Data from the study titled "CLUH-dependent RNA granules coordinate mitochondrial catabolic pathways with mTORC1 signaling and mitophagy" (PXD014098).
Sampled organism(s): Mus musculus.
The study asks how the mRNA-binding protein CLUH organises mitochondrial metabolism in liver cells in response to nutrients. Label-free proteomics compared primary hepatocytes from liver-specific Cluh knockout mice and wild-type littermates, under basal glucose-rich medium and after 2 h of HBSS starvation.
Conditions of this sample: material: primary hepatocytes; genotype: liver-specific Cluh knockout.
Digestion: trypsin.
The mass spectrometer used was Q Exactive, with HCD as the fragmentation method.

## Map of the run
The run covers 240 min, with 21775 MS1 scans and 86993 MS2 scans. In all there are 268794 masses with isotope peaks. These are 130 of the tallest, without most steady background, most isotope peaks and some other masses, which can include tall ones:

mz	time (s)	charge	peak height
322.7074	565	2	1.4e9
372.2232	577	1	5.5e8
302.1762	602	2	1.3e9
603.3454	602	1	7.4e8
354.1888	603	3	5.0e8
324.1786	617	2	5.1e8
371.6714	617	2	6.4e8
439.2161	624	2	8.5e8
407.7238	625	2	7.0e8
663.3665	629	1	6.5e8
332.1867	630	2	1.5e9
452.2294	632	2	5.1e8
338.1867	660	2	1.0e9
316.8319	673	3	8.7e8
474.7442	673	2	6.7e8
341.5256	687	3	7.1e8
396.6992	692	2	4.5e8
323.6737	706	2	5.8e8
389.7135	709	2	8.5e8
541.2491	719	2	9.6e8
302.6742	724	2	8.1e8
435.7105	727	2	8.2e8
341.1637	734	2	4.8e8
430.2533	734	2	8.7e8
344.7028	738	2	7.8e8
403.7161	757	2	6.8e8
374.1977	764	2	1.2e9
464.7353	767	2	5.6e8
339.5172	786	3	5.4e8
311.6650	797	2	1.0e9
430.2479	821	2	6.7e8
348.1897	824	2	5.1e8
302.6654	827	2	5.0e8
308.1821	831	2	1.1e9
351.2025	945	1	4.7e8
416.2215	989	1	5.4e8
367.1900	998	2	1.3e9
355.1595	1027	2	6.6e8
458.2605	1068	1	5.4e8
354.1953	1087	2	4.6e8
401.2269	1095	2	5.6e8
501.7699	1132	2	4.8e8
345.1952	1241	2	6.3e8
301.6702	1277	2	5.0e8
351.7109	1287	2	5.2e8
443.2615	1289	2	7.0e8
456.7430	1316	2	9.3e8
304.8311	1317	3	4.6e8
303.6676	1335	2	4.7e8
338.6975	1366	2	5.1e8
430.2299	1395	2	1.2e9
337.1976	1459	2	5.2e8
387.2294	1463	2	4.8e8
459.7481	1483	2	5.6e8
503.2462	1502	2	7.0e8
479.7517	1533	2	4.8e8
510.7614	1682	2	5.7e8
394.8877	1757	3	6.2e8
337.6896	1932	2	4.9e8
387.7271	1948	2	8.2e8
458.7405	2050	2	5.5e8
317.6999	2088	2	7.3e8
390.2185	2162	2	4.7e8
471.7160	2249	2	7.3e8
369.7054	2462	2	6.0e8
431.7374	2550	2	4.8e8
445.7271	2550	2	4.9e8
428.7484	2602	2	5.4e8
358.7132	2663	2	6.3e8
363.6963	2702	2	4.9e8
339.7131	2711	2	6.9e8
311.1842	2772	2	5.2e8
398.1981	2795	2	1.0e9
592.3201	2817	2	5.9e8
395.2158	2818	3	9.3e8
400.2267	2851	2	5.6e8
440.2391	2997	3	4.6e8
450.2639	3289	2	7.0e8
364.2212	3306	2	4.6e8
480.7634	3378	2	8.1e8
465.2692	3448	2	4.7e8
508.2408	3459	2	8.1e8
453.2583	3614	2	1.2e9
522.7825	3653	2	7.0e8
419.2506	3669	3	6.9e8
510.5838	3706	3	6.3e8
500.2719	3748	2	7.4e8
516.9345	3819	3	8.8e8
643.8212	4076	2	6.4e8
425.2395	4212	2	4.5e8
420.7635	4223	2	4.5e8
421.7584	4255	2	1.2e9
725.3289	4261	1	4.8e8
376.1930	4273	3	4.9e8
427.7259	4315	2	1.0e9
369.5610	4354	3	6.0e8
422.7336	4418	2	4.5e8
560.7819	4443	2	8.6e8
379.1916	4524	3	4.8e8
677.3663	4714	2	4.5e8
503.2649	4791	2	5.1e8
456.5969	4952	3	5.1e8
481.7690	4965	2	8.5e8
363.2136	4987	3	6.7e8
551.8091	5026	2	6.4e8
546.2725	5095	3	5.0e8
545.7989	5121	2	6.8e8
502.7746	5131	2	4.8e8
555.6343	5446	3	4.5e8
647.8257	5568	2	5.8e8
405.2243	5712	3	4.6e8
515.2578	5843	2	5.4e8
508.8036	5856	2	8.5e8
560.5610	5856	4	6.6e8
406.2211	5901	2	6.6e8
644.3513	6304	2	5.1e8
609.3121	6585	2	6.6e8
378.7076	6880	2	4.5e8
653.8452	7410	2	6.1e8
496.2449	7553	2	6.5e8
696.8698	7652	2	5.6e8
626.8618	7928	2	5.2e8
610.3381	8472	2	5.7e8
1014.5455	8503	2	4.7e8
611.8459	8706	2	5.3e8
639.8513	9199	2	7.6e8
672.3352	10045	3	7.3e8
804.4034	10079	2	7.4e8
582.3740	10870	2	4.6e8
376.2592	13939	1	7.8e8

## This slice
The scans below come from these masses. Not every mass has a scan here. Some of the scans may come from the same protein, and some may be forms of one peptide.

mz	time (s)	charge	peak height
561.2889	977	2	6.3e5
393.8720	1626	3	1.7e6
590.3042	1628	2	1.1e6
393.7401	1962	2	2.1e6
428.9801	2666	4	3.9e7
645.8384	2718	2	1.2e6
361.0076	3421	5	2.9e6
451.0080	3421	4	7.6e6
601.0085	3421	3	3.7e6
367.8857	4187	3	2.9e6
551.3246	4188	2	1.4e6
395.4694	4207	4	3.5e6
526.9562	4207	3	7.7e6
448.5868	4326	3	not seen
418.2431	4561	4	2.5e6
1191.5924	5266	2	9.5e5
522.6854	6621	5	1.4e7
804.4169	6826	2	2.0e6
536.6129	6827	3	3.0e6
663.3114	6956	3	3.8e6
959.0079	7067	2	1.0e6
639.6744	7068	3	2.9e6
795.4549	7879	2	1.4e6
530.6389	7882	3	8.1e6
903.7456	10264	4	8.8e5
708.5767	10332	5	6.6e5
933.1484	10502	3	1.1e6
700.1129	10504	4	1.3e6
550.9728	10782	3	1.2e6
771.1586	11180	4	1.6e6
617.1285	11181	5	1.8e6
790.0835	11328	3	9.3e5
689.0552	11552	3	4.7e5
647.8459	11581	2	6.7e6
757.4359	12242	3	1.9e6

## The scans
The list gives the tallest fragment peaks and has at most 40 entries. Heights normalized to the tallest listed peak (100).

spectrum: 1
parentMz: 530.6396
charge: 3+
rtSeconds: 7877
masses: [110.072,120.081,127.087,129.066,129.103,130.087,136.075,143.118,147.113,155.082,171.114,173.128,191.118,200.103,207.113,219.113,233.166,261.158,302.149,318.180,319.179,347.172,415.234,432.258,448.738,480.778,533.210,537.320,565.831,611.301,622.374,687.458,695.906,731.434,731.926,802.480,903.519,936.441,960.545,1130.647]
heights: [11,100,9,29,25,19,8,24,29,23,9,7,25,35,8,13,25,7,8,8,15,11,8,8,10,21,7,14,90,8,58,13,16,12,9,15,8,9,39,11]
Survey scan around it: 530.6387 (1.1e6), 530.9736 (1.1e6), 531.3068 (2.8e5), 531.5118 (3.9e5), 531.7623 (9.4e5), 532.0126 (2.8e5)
Peak assignments: {"147.113": "y1 +K", "173.128": "y3(2+) +VV", "687.458": "y6 +SVR", "802.480": "y7 +D", "960.545": "y9 +GT", "480.778": "y9(2+)", "537.320": "y10(2+) +L", "1130.647": "y11 +G", "565.831": "y11(2+)", "622.374": "y12(2+) +L", "695.906": "y13(2+) +F", "129.066": "b2 +GA", "200.103": "b3 +A", "347.172": "b4 +F", "129.103": "y1-18", "130.087": "y1-17", "319.179": "a4", "143.118": "internal LG-28", "171.114": "internal LG", "191.118": "internal AF-28", "219.113": "internal AF", "233.166": "internal FL-28", "261.158": "internal FL", "318.180": "internal FLG", "120.081": "Imm-F"}
Assignment: GAAFLGLGTDSVRVVK (very strong)

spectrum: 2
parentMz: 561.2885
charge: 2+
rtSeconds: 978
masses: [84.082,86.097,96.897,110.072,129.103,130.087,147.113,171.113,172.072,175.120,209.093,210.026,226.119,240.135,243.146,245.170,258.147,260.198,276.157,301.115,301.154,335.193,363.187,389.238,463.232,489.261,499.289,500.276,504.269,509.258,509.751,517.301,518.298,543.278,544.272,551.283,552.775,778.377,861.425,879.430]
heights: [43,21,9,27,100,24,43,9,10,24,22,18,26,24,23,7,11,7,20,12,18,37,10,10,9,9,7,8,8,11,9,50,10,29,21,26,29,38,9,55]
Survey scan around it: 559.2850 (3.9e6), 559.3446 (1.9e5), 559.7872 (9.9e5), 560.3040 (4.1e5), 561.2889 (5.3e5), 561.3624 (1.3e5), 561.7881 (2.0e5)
Peak assignments: {"175.120": "y1 +R", "778.377": "y6", "879.430": "y7 +T", "504.269": "y8(2+) +K", "243.146": "b2 +NK", "301.154": "b5(2+) +TEQ", "861.425": "y7-18", "226.119": "b2-17", "552.775": "prec-17(2+)", "84.082": "Imm-K-17"}
Assignment: NKTEQFQAR (very strong)

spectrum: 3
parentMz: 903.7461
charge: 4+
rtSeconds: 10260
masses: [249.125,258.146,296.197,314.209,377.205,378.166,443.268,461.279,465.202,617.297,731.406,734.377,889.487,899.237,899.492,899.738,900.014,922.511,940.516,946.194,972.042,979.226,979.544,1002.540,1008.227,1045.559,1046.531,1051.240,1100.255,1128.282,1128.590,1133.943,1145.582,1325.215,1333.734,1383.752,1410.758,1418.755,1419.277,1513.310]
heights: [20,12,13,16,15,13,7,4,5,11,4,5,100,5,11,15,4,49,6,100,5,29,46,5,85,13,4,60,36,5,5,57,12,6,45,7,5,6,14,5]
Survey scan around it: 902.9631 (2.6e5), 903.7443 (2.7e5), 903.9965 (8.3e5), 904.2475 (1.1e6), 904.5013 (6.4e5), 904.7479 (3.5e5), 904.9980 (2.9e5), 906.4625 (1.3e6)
Peak assignments: {"377.205": "y3 +TEK", "972.042": "y16(2+)", "1333.734": "y23(2+)", "889.487": "y23(3+)", "922.511": "y24(3+) +V", "946.194": "y25(3+) +A", "979.226": "y26(3+) +V", "1008.227": "y27(3+) +S", "1051.240": "y28(3+) +E", "1100.255": "y29(3+) +F", "1133.943": "y30(3+) +T", "314.209": "b3 +LVT", "461.279": "b4 +F", "258.146": "y2-18", "1325.215": "y23-17(2+)", "296.197": "b3-18", "443.268": "b4-18", "899.237": "prec-18(4+)", "899.492": "prec-17(4+)", "249.125": "internal TF", "378.166": "internal TFE", "465.202": "internal TFES", "899.738": "prec-17(4+) isotope"}
Assignment: LVTFESVAVPLQQGAEQQRRQPVFISQVVTEK (strong)

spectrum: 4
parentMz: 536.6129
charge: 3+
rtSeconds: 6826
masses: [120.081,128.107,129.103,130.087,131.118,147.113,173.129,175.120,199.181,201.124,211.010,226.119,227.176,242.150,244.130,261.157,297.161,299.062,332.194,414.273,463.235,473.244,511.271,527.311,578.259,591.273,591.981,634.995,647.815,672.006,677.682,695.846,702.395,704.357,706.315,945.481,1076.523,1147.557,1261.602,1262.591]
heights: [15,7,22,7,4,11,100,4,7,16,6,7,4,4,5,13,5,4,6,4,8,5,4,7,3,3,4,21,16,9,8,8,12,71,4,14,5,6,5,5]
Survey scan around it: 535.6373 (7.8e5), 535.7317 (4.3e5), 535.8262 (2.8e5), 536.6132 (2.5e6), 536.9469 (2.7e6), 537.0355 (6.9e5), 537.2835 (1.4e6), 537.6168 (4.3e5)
Peak assignments: {"147.113": "y1 +K", "261.157": "y2 +N", "332.194": "y3 +A", "463.235": "y4 +M", "578.259": "y5 +D", "706.315": "y6 +Q", "591.273": "y10(2+)", "647.815": "y11(2+) +L", "704.357": "y12(2+) +L", "201.124": "b2 +SI", "129.103": "y1-18", "130.087": "y1-17", "244.130": "y2-17", "695.846": "y12-17(2+)", "173.129": "a2", "199.181": "internal IL-28", "227.176": "internal IL", "120.081": "Imm-F"}
Assignment: SILLRGFDQDMANK (very strong)

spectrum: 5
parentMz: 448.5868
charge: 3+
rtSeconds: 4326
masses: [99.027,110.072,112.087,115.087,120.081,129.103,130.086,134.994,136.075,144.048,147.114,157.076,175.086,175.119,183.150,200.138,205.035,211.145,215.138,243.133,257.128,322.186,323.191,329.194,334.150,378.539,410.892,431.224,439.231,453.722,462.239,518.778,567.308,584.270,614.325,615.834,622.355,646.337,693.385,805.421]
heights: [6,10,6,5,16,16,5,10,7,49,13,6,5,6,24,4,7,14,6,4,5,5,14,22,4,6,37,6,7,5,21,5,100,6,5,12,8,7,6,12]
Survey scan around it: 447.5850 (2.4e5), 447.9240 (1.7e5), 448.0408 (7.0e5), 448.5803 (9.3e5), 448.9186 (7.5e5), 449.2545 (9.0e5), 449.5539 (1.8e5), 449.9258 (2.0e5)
Peak assignments: {"175.119": "y1 +R", "329.194": "y3 +GP", "462.239": "y8(2+)", "518.778": "y9(2+) +L", "567.308": "y10(2+) +P", "378.539": "y10(3+)", "615.834": "y11(2+) +P", "410.892": "y11(3+)", "211.145": "b2 +LP", "453.722": "y8-17(2+)", "183.150": "a2", "112.087": "Imm-R-17"}
Assignment: LPPLPPREDGPR (very strong)

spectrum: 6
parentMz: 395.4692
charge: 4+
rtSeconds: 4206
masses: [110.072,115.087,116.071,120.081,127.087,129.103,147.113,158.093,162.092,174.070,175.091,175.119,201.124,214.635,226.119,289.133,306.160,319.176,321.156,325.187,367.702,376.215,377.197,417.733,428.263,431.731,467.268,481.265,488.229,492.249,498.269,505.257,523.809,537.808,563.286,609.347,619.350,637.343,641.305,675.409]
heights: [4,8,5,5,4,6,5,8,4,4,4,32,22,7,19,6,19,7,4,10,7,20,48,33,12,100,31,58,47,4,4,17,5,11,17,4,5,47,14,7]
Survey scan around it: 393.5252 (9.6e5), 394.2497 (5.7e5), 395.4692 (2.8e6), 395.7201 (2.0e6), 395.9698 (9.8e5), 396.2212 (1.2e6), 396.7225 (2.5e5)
Peak assignments: {"175.119": "y1 +R", "306.160": "y2 +M", "377.197": "y3 +A", "505.257": "y4 +Q", "637.343": "b5", "319.176": "b5(2+)", "367.702": "b6(2+) +P", "431.731": "b7(2+) +Q", "481.265": "b8(2+) +V", "537.808": "b9(2+) +L", "158.093": "y1-17", "289.133": "y2-17", "488.229": "y4-17", "609.347": "a5", "226.119": "internal PQ", "325.187": "internal PQV", "110.072": "Imm-H"}
Assignment: TERLHPQVLQAMR (very strong)

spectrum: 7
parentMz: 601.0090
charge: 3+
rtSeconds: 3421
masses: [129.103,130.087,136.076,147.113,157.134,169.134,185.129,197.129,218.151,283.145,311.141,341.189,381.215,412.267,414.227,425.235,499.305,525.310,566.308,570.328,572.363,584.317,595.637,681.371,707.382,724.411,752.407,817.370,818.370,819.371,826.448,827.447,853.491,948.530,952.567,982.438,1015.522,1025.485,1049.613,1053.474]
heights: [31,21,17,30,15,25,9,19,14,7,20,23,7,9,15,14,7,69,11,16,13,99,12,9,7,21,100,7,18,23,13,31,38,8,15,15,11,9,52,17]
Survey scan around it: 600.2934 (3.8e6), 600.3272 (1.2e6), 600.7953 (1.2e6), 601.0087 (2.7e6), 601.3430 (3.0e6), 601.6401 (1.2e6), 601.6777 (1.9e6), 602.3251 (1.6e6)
Peak assignments: {"147.113": "y1 +K", "853.491": "y7", "952.567": "y8 +V", "1049.613": "y9 +P", "525.310": "y9(2+)", "412.267": "b4", "584.317": "b6 +GD", "681.371": "b7 +P", "341.189": "b7(2+)", "752.407": "b8 +A", "425.235": "b9(2+) +P", "948.530": "b10 +V", "129.103": "y1-18", "130.087": "y1-17", "566.308": "b6-18", "724.411": "a8", "157.134": "internal LA-28", "169.134": "internal PV-28", "185.129": "internal LA", "197.129": "internal PV"}
Assignment: ARLAGDPAPVVNDIHKK (strong)

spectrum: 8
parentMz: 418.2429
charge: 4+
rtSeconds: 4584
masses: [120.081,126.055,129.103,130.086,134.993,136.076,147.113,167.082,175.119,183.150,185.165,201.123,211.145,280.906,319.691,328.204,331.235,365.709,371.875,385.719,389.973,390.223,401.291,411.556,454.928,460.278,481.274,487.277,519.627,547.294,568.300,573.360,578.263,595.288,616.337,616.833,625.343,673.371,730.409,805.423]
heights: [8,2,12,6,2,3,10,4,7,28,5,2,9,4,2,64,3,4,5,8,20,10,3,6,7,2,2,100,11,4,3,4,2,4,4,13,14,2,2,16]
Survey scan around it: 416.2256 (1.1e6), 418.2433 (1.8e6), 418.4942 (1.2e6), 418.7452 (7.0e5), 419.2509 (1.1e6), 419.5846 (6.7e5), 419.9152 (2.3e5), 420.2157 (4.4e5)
Relative to scan 5, this peptide measures about 326.20 Da heavier. Recurring here: scan 5's b2 and y1. Moved by the same mass, divided by the ion's charge: that scan's y8(2+) to 625.343 (y11(2+) here), y10(2+) to 730.409 (y13(2+) here), y10(3+) to 487.277 (y13(3+) here), y11(3+) to 519.627 (y14(3+) here).
Peak assignments: {"175.119": "y1 +R", "328.204": "y6(2+)", "385.719": "y7(2+) +D", "625.343": "y11(2+)", "454.928": "y12(3+) +L", "730.409": "y13(2+) +P", "487.277": "y13(3+)", "365.709": "y13(4+)", "519.627": "y14(3+) +P", "389.973": "y14(4+)", "211.145": "b2 +LP", "319.691": "y6-17(2+)", "568.300": "y10-17(2+)", "616.337": "y11-18(2+)", "616.833": "y11-17(2+)", "673.371": "y12-17(2+)", "183.150": "a2", "595.288": "internal PPRED", "390.223": "y14(4+) isotope"}
Assignment: LPPLPPREDGPRVAR (very strong)

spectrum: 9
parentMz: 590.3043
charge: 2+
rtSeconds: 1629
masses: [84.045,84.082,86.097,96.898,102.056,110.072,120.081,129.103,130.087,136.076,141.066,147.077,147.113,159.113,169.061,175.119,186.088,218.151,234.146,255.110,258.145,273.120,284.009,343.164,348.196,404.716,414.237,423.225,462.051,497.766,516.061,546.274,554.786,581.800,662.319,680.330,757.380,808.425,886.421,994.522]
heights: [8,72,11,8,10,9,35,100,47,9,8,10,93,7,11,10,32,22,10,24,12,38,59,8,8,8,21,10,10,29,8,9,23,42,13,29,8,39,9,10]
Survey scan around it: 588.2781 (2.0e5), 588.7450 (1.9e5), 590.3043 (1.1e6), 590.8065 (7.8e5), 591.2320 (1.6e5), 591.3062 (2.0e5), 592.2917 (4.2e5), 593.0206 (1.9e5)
Peak assignments: {"147.113": "y1 +K", "423.225": "y3 +FE", "680.330": "y5 +QE", "808.425": "y6 +K", "404.716": "y6(2+)", "994.522": "y8 +SV", "497.766": "y8(2+)", "554.786": "y9(2+) +N", "186.088": "b2 +AN", "273.120": "b3 +S", "757.380": "b7", "129.103": "y1-18", "130.087": "y1-17", "258.145": "y2-18", "662.319": "y5-18", "546.274": "y9-17(2+)", "169.061": "b2-17", "255.110": "b3-18", "581.800": "prec-17(2+)", "84.045": "Imm-E-18", "84.082": "Imm-K-17", "102.056": "Imm-E", "120.081": "Imm-F"}
Assignment: ANSVKQEFEK (very strong)

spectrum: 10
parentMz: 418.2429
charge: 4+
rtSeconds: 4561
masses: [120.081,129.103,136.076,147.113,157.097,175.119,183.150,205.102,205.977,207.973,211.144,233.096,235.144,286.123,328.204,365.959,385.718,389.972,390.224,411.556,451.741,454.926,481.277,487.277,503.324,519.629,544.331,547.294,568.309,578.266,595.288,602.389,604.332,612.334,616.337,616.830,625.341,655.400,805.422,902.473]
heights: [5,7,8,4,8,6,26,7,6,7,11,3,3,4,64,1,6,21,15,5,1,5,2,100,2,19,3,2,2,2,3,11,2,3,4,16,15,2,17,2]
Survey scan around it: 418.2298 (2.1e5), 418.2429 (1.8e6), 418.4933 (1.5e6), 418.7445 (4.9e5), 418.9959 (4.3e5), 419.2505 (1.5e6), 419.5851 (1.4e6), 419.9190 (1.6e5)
The same precursor as scan 8 and at about the same time. Recurring here: that scan's y1, y6(2+), y7(2+), y11(2+), y12(3+), y13(3+), y14(3+) and y14(4+).
Peak assignments: {"175.119": "y1 +R", "655.400": "y6", "328.204": "y6(2+)", "385.718": "y7(2+) +D", "625.341": "y11(2+)", "454.926": "y12(3+) +L", "487.277": "y13(3+) +P", "519.629": "y14(3+) +P", "389.972": "y14(4+)", "211.144": "b2 +LP", "568.309": "y10-17(2+)", "616.337": "y11-18(2+)", "616.830": "y11-17(2+)", "183.150": "a2", "595.288": "internal PPRED", "390.224": "y14(4+) isotope"}
Assignment: LPPLPPREDGPRVAR (very strong)

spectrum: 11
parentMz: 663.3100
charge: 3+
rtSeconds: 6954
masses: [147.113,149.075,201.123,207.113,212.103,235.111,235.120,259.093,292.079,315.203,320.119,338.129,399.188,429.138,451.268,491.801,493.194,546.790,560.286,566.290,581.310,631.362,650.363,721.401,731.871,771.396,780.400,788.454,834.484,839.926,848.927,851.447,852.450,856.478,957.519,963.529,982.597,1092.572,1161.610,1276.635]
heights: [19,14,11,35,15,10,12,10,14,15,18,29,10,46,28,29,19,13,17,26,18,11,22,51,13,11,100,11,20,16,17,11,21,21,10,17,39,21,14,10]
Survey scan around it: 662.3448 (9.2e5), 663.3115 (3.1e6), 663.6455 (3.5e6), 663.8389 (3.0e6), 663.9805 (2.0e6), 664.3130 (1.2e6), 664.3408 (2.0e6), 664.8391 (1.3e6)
Peak assignments: no ion series assigned
Assignment: no peptide assigned
Some peaks fit a peptide that may have been co-isolated: SFEEIAAEFRK (2+, m/z 663.84): y1 147.113, b4 493.194, y5 650.363, y6 721.401, y7 834.484, y8 963.529, y9 1092.572

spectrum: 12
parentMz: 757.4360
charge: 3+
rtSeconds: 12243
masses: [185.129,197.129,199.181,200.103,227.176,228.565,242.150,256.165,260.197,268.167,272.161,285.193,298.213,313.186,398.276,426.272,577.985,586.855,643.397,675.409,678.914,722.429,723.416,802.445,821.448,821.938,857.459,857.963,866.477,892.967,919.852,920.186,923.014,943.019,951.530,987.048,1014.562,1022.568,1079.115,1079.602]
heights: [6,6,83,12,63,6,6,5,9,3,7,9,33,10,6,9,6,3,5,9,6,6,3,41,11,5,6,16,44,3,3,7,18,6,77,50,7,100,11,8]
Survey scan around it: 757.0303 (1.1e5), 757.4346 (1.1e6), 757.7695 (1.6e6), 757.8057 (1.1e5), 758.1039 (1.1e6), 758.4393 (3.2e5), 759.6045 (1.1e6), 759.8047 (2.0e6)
Peak assignments: {"260.197": "y2 +LK", "675.409": "y6", "586.855": "y10(2+)", "643.397": "y11(2+) +L", "678.914": "y12(2+) +A", "722.429": "y13(2+) +S", "802.445": "y14(2+) +C(+57.02)", "866.477": "y15(2+) +Q", "923.014": "y16(2+) +L", "951.530": "y17(2+) +G", "987.048": "y18(2+) +A", "1022.568": "y19(2+) +A", "1079.115": "y20(2+) +L", "227.176": "b2 +LL", "298.213": "b3 +A", "426.272": "b5 +AG", "857.963": "y15-17(2+)", "943.019": "y17-17(2+)", "199.181": "a2", "398.276": "a5", "185.129": "internal LA", "200.103": "internal AAG", "242.150": "internal LQ", "256.165": "internal LAA", "272.161": "internal SAL", "313.186": "internal LAAG"}
Assignment: LLAAGLQC(+57.02)SALLLRDTSNLLK (very strong)

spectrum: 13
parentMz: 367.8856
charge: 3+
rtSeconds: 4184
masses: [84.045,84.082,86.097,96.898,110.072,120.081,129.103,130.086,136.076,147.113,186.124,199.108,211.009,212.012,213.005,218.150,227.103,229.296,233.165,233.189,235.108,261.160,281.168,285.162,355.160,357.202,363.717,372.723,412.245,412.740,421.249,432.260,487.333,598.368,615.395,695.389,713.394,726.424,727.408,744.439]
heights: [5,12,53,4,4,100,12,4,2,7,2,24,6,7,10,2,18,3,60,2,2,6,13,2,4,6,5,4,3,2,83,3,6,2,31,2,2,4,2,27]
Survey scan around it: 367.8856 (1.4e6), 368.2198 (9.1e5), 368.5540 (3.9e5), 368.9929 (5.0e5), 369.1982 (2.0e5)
Peak assignments: {"147.113": "y1 +K", "218.150": "y2 +A", "487.333": "y4 +LR", "615.395": "y5 +Q", "744.439": "y6 +E", "372.723": "y6(2+)", "421.249": "y7(2+) +P", "281.168": "y7(3+)", "261.160": "b2 +FL", "129.103": "y1-18", "130.086": "y1-17", "598.368": "y5-17", "726.424": "y6-18", "727.408": "y6-17", "363.717": "y6-18(2+)", "412.245": "y7-18(2+)", "412.740": "y7-17(2+)", "233.165": "a2", "199.108": "internal PE-28", "227.103": "internal PE", "355.160": "internal PEQ", "695.389": "internal PEQLRA", "84.045": "Imm-E-18", "84.082": "Imm-K-17", "86.097": "Imm-L/I", "120.081": "Imm-F"}
Assignment: FLPEQLRAK (very strong)

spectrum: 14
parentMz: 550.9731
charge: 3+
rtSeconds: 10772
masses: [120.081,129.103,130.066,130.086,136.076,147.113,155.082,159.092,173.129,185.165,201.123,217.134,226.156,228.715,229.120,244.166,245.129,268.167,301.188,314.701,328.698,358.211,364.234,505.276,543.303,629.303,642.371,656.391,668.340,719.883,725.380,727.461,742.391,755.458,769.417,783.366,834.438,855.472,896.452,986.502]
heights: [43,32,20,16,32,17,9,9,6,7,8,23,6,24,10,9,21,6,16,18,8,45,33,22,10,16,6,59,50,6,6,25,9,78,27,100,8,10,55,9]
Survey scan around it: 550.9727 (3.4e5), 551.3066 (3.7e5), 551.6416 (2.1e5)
Peak assignments: {"147.113": "y1 +K", "244.166": "y2 +P", "301.188": "y3 +G", "358.211": "y4 +G", "505.276": "y5 +F", "668.340": "y6 +Y", "783.366": "y7 +D", "896.452": "y8 +L", "769.417": "y13(2+)", "201.123": "b2 +IS", "656.391": "b5 +RIW", "328.698": "b5(2+)", "755.458": "b6 +V", "129.103": "y1-18", "130.086": "y1-17", "226.156": "y2-18", "173.129": "a2", "727.461": "a6", "155.082": "internal GP", "229.120": "internal LD", "543.303": "internal SRIW", "120.081": "Imm-F", "136.076": "Imm-Y", "159.092": "Imm-W"}
Assignment: ISRIWVLDYFGGPK (very strong)

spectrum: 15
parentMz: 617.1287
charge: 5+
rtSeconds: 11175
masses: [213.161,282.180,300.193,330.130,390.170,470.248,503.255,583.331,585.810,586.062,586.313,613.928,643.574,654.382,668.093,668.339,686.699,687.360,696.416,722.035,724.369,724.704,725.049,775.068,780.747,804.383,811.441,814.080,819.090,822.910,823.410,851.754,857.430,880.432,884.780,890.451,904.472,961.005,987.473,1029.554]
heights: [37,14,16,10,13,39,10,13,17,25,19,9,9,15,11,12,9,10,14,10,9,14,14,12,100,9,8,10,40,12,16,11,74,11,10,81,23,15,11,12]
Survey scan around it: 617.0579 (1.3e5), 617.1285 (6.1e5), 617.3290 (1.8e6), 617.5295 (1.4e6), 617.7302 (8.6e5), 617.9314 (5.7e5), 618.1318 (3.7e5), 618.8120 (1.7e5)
Peak assignments: {"470.248": "y4", "583.331": "y5 +I", "696.416": "y6 +I", "811.441": "y7 +D", "654.382": "y11(2+)", "904.472": "y15(2+)", "961.005": "y16(2+) +I", "1029.554": "y17(2+) +H", "686.699": "y17(3+)", "724.704": "y18(3+) +N", "780.747": "y20(3+) +PA", "819.090": "y21(3+) +D", "857.430": "y22(3+) +D", "890.451": "y23(3+) +V", "213.161": "b2 +VL", "300.193": "b3 +S", "823.410": "b15(2+)", "282.180": "b3-18", "330.130": "internal VDD"}
Assignment: VLSLVDDPANHIENQEQRVLDIISHAR (very strong)

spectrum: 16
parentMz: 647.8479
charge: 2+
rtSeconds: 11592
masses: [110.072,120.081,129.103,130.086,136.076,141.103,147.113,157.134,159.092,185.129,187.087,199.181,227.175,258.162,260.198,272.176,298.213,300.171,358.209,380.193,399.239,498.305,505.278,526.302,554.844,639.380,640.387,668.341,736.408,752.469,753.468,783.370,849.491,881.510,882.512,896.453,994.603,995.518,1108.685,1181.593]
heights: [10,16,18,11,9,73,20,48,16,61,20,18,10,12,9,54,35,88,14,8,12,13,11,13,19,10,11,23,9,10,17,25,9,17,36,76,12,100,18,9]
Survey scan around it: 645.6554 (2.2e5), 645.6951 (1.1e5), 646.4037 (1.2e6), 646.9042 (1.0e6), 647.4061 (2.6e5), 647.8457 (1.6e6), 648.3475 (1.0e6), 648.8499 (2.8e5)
Compared with scan 14, this peptide measures about 356.22 Da lighter. Shared peaks include scan 14's y1, y4, y5, y6, y7 and y8. Shifted by that mass: that scan's b5 to 300.171 (b2 here), b6 to 399.239 (b3 here).
Peak assignments: {"147.113": "y1 +K", "358.209": "y4 +GGP", "505.278": "y5 +F", "668.341": "y6 +Y", "783.370": "y7 +D", "896.453": "y8 +L", "995.518": "y9 +V", "1181.593": "y10 +W", "300.171": "b2 +IW", "399.239": "b3 +V", "129.103": "y1-18", "130.086": "y1-17", "272.176": "a2", "120.081": "Imm-F", "136.076": "Imm-Y", "159.092": "Imm-W"}
Assignment: IWVLDYFGGPK (very strong)
Probably co-isolated: ALLLEILHEIK (2+, m/z 646.40): b2 185.129, y2 260.198, b3 298.213, y4 526.302, y5 639.380, y6 752.469, y7 881.510

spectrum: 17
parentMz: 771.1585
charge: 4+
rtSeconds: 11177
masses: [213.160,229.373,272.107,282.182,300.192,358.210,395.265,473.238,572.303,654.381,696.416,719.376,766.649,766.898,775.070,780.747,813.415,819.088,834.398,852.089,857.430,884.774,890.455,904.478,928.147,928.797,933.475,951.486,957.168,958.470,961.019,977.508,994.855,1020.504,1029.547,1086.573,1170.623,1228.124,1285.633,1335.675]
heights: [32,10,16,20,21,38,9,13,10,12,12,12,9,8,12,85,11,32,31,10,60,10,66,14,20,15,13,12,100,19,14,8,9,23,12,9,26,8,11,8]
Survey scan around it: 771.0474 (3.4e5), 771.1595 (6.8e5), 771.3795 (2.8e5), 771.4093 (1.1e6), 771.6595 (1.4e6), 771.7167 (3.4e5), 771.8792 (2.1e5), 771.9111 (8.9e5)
The same neutral mass as scan 15, in a different charge state and at about the same time. Recurring here: scan 15's y11(2+), y15(2+), y16(2+), y17(2+), y20(3+), y21(3+), y22(3+) and y23(3+).
Peak assignments: {"696.416": "y6", "654.381": "y11(2+)", "904.478": "y15(2+)", "961.019": "y16(2+) +I", "1029.547": "y17(2+) +H", "1086.573": "y18(2+) +N", "1170.623": "y20(2+) +PA", "780.747": "y20(3+)", "1228.124": "y21(2+) +D", "819.088": "y21(3+)", "1285.633": "y22(2+) +D", "857.430": "y22(3+)", "890.455": "y23(3+) +V", "928.147": "y24(3+) +L", "957.168": "y25(3+) +S", "994.855": "y26(3+) +L", "213.160": "b2 +VL", "300.192": "b3 +S", "282.182": "b3-18", "395.265": "b4-18", "766.649": "prec-18(4+)", "766.898": "prec-17(4+)"}
Assignment: VLSLVDDPANHIENQEQRVLDIISHAR (very strong)
Probably co-isolated: GTMLGKIEFEGQSVDFVDPNK (3+, m/z 771.05): y3 358.210, y4 473.238, y5 572.303, y6 719.376, y7 834.398, y8 933.475, y9 1020.504

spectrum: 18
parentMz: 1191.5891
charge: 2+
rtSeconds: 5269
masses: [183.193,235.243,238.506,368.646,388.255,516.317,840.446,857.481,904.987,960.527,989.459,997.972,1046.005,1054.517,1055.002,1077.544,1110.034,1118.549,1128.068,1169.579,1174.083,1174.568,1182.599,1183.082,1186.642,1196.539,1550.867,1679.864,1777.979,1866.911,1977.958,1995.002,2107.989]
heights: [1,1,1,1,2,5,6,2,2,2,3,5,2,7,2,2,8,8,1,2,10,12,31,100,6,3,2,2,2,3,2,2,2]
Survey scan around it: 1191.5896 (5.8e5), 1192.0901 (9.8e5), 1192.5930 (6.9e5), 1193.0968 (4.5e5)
Peak assignments: no ion series assigned
Assignment: unassigned

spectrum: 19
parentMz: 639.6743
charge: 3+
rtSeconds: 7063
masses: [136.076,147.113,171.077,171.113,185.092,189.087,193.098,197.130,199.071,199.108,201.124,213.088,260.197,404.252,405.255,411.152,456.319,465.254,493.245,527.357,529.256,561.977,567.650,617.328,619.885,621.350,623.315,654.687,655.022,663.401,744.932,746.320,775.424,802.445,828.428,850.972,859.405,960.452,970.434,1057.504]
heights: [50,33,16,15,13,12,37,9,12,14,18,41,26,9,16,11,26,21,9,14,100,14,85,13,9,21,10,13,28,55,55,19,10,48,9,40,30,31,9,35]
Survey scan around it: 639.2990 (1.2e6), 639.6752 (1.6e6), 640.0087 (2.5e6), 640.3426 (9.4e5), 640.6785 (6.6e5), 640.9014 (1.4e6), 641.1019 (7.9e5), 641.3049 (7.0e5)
Peak assignments: {"147.113": "y1 +K", "260.197": "y2 +L", "456.319": "y4 +PV", "527.357": "y5 +A", "619.885": "y11(2+)", "663.401": "y12(2+) +S", "744.932": "y13(2+) +Y", "802.445": "y14(2+) +D", "850.972": "y15(2+) +P", "567.650": "y15(3+)", "199.071": "b2-18", "411.152": "b4-18", "189.087": "a2", "136.076": "Imm-Y"}
Assignment: ESPDYSQRLSQVAPVLK (very strong)

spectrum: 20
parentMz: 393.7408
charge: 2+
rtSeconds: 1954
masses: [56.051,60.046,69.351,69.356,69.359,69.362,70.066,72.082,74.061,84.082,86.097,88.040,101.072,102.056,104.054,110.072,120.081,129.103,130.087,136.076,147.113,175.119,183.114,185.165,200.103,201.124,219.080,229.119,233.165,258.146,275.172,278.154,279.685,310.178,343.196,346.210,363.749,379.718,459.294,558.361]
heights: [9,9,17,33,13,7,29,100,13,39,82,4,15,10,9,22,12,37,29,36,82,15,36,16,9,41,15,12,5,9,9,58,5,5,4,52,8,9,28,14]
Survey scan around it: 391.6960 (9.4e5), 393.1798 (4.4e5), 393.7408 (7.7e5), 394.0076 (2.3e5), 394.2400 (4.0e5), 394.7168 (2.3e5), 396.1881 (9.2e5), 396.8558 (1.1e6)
Peak assignments: {"147.113": "y1 +K", "275.172": "y2 +Q", "346.210": "y3 +A", "459.294": "y4 +I", "558.361": "y5 +V", "279.685": "y5(2+)", "229.119": "b2 +EV", "129.103": "y1-18", "130.087": "y1-17", "258.146": "y2-17", "310.178": "b3-18", "102.056": "a1", "201.124": "a2", "200.103": "internal AQ", "72.082": "Imm-V", "84.082": "Imm-K-17", "86.097": "Imm-L/I", "101.072": "Imm-Q"}
Assignment: EVVIAQK (strong)

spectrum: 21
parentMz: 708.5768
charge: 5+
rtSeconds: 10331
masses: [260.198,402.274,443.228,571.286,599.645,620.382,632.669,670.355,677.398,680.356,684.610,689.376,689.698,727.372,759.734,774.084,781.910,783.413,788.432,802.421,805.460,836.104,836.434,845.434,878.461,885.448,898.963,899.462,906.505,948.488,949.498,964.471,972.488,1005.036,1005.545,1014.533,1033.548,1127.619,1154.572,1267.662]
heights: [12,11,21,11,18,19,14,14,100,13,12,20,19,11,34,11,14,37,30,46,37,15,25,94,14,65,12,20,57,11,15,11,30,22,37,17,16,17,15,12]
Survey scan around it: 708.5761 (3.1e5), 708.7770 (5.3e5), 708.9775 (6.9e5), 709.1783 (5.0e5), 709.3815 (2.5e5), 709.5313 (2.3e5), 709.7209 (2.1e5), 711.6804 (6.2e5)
Peak assignments: {"260.198": "y2 +LK", "402.274": "y4 +AA", "620.382": "y6 +FA", "677.398": "y7 +G", "805.460": "y8 +Q", "906.505": "y9 +T", "972.488": "b8", "898.963": "b15(2+)", "599.645": "b15(3+)", "948.488": "b16(2+) +V", "632.669": "b16(3+)", "1005.036": "b17(2+) +L", "670.355": "b17(3+)", "1033.548": "b18(2+) +G", "689.376": "b18(3+)", "759.734": "b20(3+) +PN", "783.413": "b21(3+) +A", "802.421": "b22(3+) +G", "1267.662": "b23(2+) +E", "845.434": "b23(3+)", "878.461": "b24(3+) +V", "788.432": "y8-17", "680.356": "y14-17(2+)", "1005.545": "y20-17(2+)", "899.462": "b15(2+) isotope"}
Assignment: IIC(+57.02)NLKDDERVVGFHVLGPNAGEVTQGFAAALK (strong)

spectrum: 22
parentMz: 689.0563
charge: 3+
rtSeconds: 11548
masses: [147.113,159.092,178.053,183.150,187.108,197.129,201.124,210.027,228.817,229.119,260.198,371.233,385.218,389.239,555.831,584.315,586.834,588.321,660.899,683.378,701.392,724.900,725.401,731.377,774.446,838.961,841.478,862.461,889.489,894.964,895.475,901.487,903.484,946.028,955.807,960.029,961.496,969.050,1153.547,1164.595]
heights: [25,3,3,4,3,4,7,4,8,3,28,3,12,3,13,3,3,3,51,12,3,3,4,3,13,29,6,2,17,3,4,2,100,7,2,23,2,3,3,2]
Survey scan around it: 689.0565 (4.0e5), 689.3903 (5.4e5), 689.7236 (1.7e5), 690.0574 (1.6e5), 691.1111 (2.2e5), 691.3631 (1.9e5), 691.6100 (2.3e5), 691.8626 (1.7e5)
Peak assignments: {"147.113": "y1 +K", "260.198": "y2 +I", "389.239": "y3 +E", "385.218": "b3 +RID", "584.315": "b5 +QA", "731.377": "b6 +F", "586.834": "b10(2+)", "724.900": "b12(2+) +YL", "774.446": "b13(2+) +V", "838.961": "b14(2+) +E", "903.484": "b15(2+) +E", "960.029": "b16(2+) +I", "371.233": "y3-18", "889.489": "y15-18(2+)", "946.028": "y16-18(2+)", "894.964": "b15-17(2+)", "683.378": "prec-17(3+)", "201.124": "internal ID-28", "229.119": "internal ID", "725.401": "b12(2+) isotope"}
Assignment: RIDQAFALTRYLVEEIK (strong)

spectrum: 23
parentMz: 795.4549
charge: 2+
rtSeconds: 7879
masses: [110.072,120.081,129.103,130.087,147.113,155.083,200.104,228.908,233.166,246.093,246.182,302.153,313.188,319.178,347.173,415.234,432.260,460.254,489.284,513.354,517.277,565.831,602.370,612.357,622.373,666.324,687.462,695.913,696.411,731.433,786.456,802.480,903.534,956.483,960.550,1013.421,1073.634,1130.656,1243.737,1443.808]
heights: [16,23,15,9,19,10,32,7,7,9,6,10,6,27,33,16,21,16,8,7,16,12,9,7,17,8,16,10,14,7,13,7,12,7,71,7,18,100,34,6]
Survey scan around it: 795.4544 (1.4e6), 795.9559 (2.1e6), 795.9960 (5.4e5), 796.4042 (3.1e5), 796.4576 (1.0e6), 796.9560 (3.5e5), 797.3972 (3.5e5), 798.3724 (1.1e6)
Same neutral mass as scan 1, in a different charge state and at about the same time. The peaks in common include scan 1's b4, y1, y7, y9, y11, y11(2+), y12(2+) and y13(2+).
Peak assignments: {"147.113": "y1 +K", "246.182": "y2 +V", "802.480": "y7", "903.534": "y8 +T", "960.550": "y9 +G", "1073.634": "y10 +L", "1130.656": "y11 +G", "565.831": "y11(2+)", "1243.737": "y12 +L", "622.373": "y12(2+)", "695.913": "y13(2+) +F", "731.433": "y14(2+) +A", "200.104": "b3 +GAA", "347.173": "b4 +F", "460.254": "b5 +L", "517.277": "b6 +G", "1443.808": "b15", "129.103": "y1-18", "130.087": "y1-17", "612.357": "b7-18", "319.178": "a4", "432.260": "a5", "489.284": "a6", "786.456": "prec-18(2+)", "120.081": "Imm-F", "696.411": "y13(2+) isotope"}
Assignment: GAAFLGLGTDSVRVVK (very strong)

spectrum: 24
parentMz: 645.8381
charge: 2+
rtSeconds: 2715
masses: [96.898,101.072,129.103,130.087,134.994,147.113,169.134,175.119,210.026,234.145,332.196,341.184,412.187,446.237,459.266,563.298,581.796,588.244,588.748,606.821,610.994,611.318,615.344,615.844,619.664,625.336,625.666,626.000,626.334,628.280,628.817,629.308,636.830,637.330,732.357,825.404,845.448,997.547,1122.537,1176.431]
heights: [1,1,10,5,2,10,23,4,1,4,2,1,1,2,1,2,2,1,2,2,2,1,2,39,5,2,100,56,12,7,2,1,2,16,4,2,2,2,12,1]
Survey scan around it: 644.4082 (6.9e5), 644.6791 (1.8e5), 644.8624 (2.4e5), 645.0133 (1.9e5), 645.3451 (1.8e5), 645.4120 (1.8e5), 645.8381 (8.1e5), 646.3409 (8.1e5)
Peak assignments: no ion series assigned
Assignment: no confident match

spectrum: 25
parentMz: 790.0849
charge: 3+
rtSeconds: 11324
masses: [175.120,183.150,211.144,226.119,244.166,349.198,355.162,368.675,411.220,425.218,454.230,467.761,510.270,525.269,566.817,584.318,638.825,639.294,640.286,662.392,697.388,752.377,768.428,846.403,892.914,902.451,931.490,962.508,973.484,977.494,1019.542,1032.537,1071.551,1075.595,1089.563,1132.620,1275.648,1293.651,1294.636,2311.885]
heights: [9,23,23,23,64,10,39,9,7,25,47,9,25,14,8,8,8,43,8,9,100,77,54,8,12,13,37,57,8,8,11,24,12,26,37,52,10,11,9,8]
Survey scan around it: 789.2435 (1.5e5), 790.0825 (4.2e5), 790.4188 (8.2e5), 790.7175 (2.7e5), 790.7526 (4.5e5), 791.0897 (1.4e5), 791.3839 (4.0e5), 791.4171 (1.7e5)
Peak assignments: no ion series assigned
Assignment: not identified

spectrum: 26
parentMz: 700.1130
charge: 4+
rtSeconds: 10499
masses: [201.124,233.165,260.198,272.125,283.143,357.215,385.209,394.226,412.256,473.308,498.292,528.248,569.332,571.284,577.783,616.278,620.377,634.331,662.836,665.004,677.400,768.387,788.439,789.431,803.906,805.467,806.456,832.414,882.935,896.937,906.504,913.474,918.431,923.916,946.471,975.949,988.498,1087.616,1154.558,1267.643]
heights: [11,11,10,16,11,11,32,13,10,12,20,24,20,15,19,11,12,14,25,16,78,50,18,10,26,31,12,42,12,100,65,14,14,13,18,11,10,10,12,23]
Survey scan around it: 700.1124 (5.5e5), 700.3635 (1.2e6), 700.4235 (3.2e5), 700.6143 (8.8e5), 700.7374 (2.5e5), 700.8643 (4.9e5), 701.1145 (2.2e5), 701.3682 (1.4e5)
Relative to scan 21, this peptide measures about 741.42 Da lighter. The peaks in common include scan 21's y2, y6, y7, y8 and y9. Moved by the same mass, divided by the ion's charge: that scan's b15(2+) to 528.248 (b9(2+) here), b16(2+) to 577.783 (b10(2+) here), b17(2+) to 634.331 (b11(2+) here), b18(2+) to 662.836 (b12(2+) here), b23(2+) to 896.937 (b17(2+) here).
Peak assignments: {"260.198": "y2 +LK", "473.308": "y5 +AAA", "620.377": "y6 +F", "677.400": "y7 +G", "805.467": "y8 +Q", "906.504": "y9 +T", "918.431": "b8", "528.248": "b9(2+) +H", "1154.558": "b10 +V", "577.783": "b10(2+)", "1267.643": "b11 +L", "634.331": "b11(2+)", "662.836": "b12(2+) +G", "768.387": "b14(2+) +PN", "803.906": "b15(2+) +A", "832.414": "b16(2+) +G", "896.937": "b17(2+) +E", "946.471": "b18(2+) +V", "665.004": "b19(3+) +T", "788.439": "y8-17", "201.124": "internal VT"}
Assignment: DDERVVGFHVLGPNAGEVTQGFAAALK (very strong)

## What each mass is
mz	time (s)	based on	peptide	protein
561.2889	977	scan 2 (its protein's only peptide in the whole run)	NKTEQFQAR	Esf1 (rests on one peptide)
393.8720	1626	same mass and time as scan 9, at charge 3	ANSVKQEFEK	Cand1
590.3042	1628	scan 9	ANSVKQEFEK	Cand1
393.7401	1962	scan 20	EVVIAQK	Sec31a
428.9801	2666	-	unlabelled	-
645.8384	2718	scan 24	unlabelled	-
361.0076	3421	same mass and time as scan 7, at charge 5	ARLAGDPAPVVNDIHKK	Dag1
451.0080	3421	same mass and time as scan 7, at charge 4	ARLAGDPAPVVNDIHKK	Dag1
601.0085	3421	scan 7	ARLAGDPAPVVNDIHKK	Dag1
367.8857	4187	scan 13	FLPEQLRAK	Mrpl37
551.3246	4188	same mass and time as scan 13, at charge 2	FLPEQLRAK	Mrpl37
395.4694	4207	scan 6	TERLHPQVLQAMR	Ndufaf3
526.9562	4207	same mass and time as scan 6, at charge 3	TERLHPQVLQAMR	Ndufaf3
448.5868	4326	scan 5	LPPLPPREDGPR	Creg1
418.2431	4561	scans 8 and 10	LPPLPPREDGPRVAR	Creg1
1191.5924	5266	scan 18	unlabelled	-
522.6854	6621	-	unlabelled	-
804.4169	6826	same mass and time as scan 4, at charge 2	SILLRGFDQDMANK	Txnrd1
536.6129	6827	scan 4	SILLRGFDQDMANK	Txnrd1
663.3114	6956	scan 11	unlabelled	-
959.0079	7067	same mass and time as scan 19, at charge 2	ESPDYSQRLSQVAPVLK	Csad
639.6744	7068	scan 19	ESPDYSQRLSQVAPVLK	Csad
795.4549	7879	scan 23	GAAFLGLGTDSVRVVK	Csad
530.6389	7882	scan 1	GAAFLGLGTDSVRVVK	Csad
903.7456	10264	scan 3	LVTFESVAVPLQQGAEQQRRQPVFISQVVTEK	Sec31a
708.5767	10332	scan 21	IIC(+57.02)NLKDDERVVGFHVLGPNAGEVTQGFAAALK	Txnrd1
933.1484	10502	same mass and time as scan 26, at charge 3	DDERVVGFHVLGPNAGEVTQGFAAALK	Txnrd1
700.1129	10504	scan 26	DDERVVGFHVLGPNAGEVTQGFAAALK	Txnrd1
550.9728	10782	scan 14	ISRIWVLDYFGGPK	Creg1
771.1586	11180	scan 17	VLSLVDDPANHIENQEQRVLDIISHAR	Mrpl37
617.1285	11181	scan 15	VLSLVDDPANHIENQEQRVLDIISHAR	Mrpl37
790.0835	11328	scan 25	unlabelled	-
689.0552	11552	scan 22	RIDQAFALTRYLVEEIK	Csad
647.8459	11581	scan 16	IWVLDYFGGPK	Creg1
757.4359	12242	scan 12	LLAAGLQC(+57.02)SALLLRDTSNLLK	Csad

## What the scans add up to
- Scans 1, 12, 19, 22 and 23: 4 peptides of Cysteine sulfinic acid decarboxylase (Csad, Q9DBE0). These scans cover residues 197-212, 306-326, 380-396 and 426-442 of its 493 residues.
- Scans 3 and 20: 2 peptides of Protein transport protein Sec31A (Sec31a, Q3UPL0). These scans cover residues 112-118 and 404-435 of its 1230 residues.
- Scans 4, 21 and 26: 3 peptides of Thioredoxin reductase 1, cytoplasmic (Txnrd1, Q9JMH6). These scans cover residues 336-349 and 539-571 of its 613 residues.
- Scans 5, 8, 10, 14 and 16: 4 peptides of Protein CREG1 (Creg1, O88668). These scans cover residues 46-60 and 194-207 of its 220 residues.
- Scans 13, 15 and 17: 2 peptides of Large ribosomal subunit protein mL37 (Mrpl37, Q921S7). These scans cover residues 136-162 and 304-312 of its 423 residues.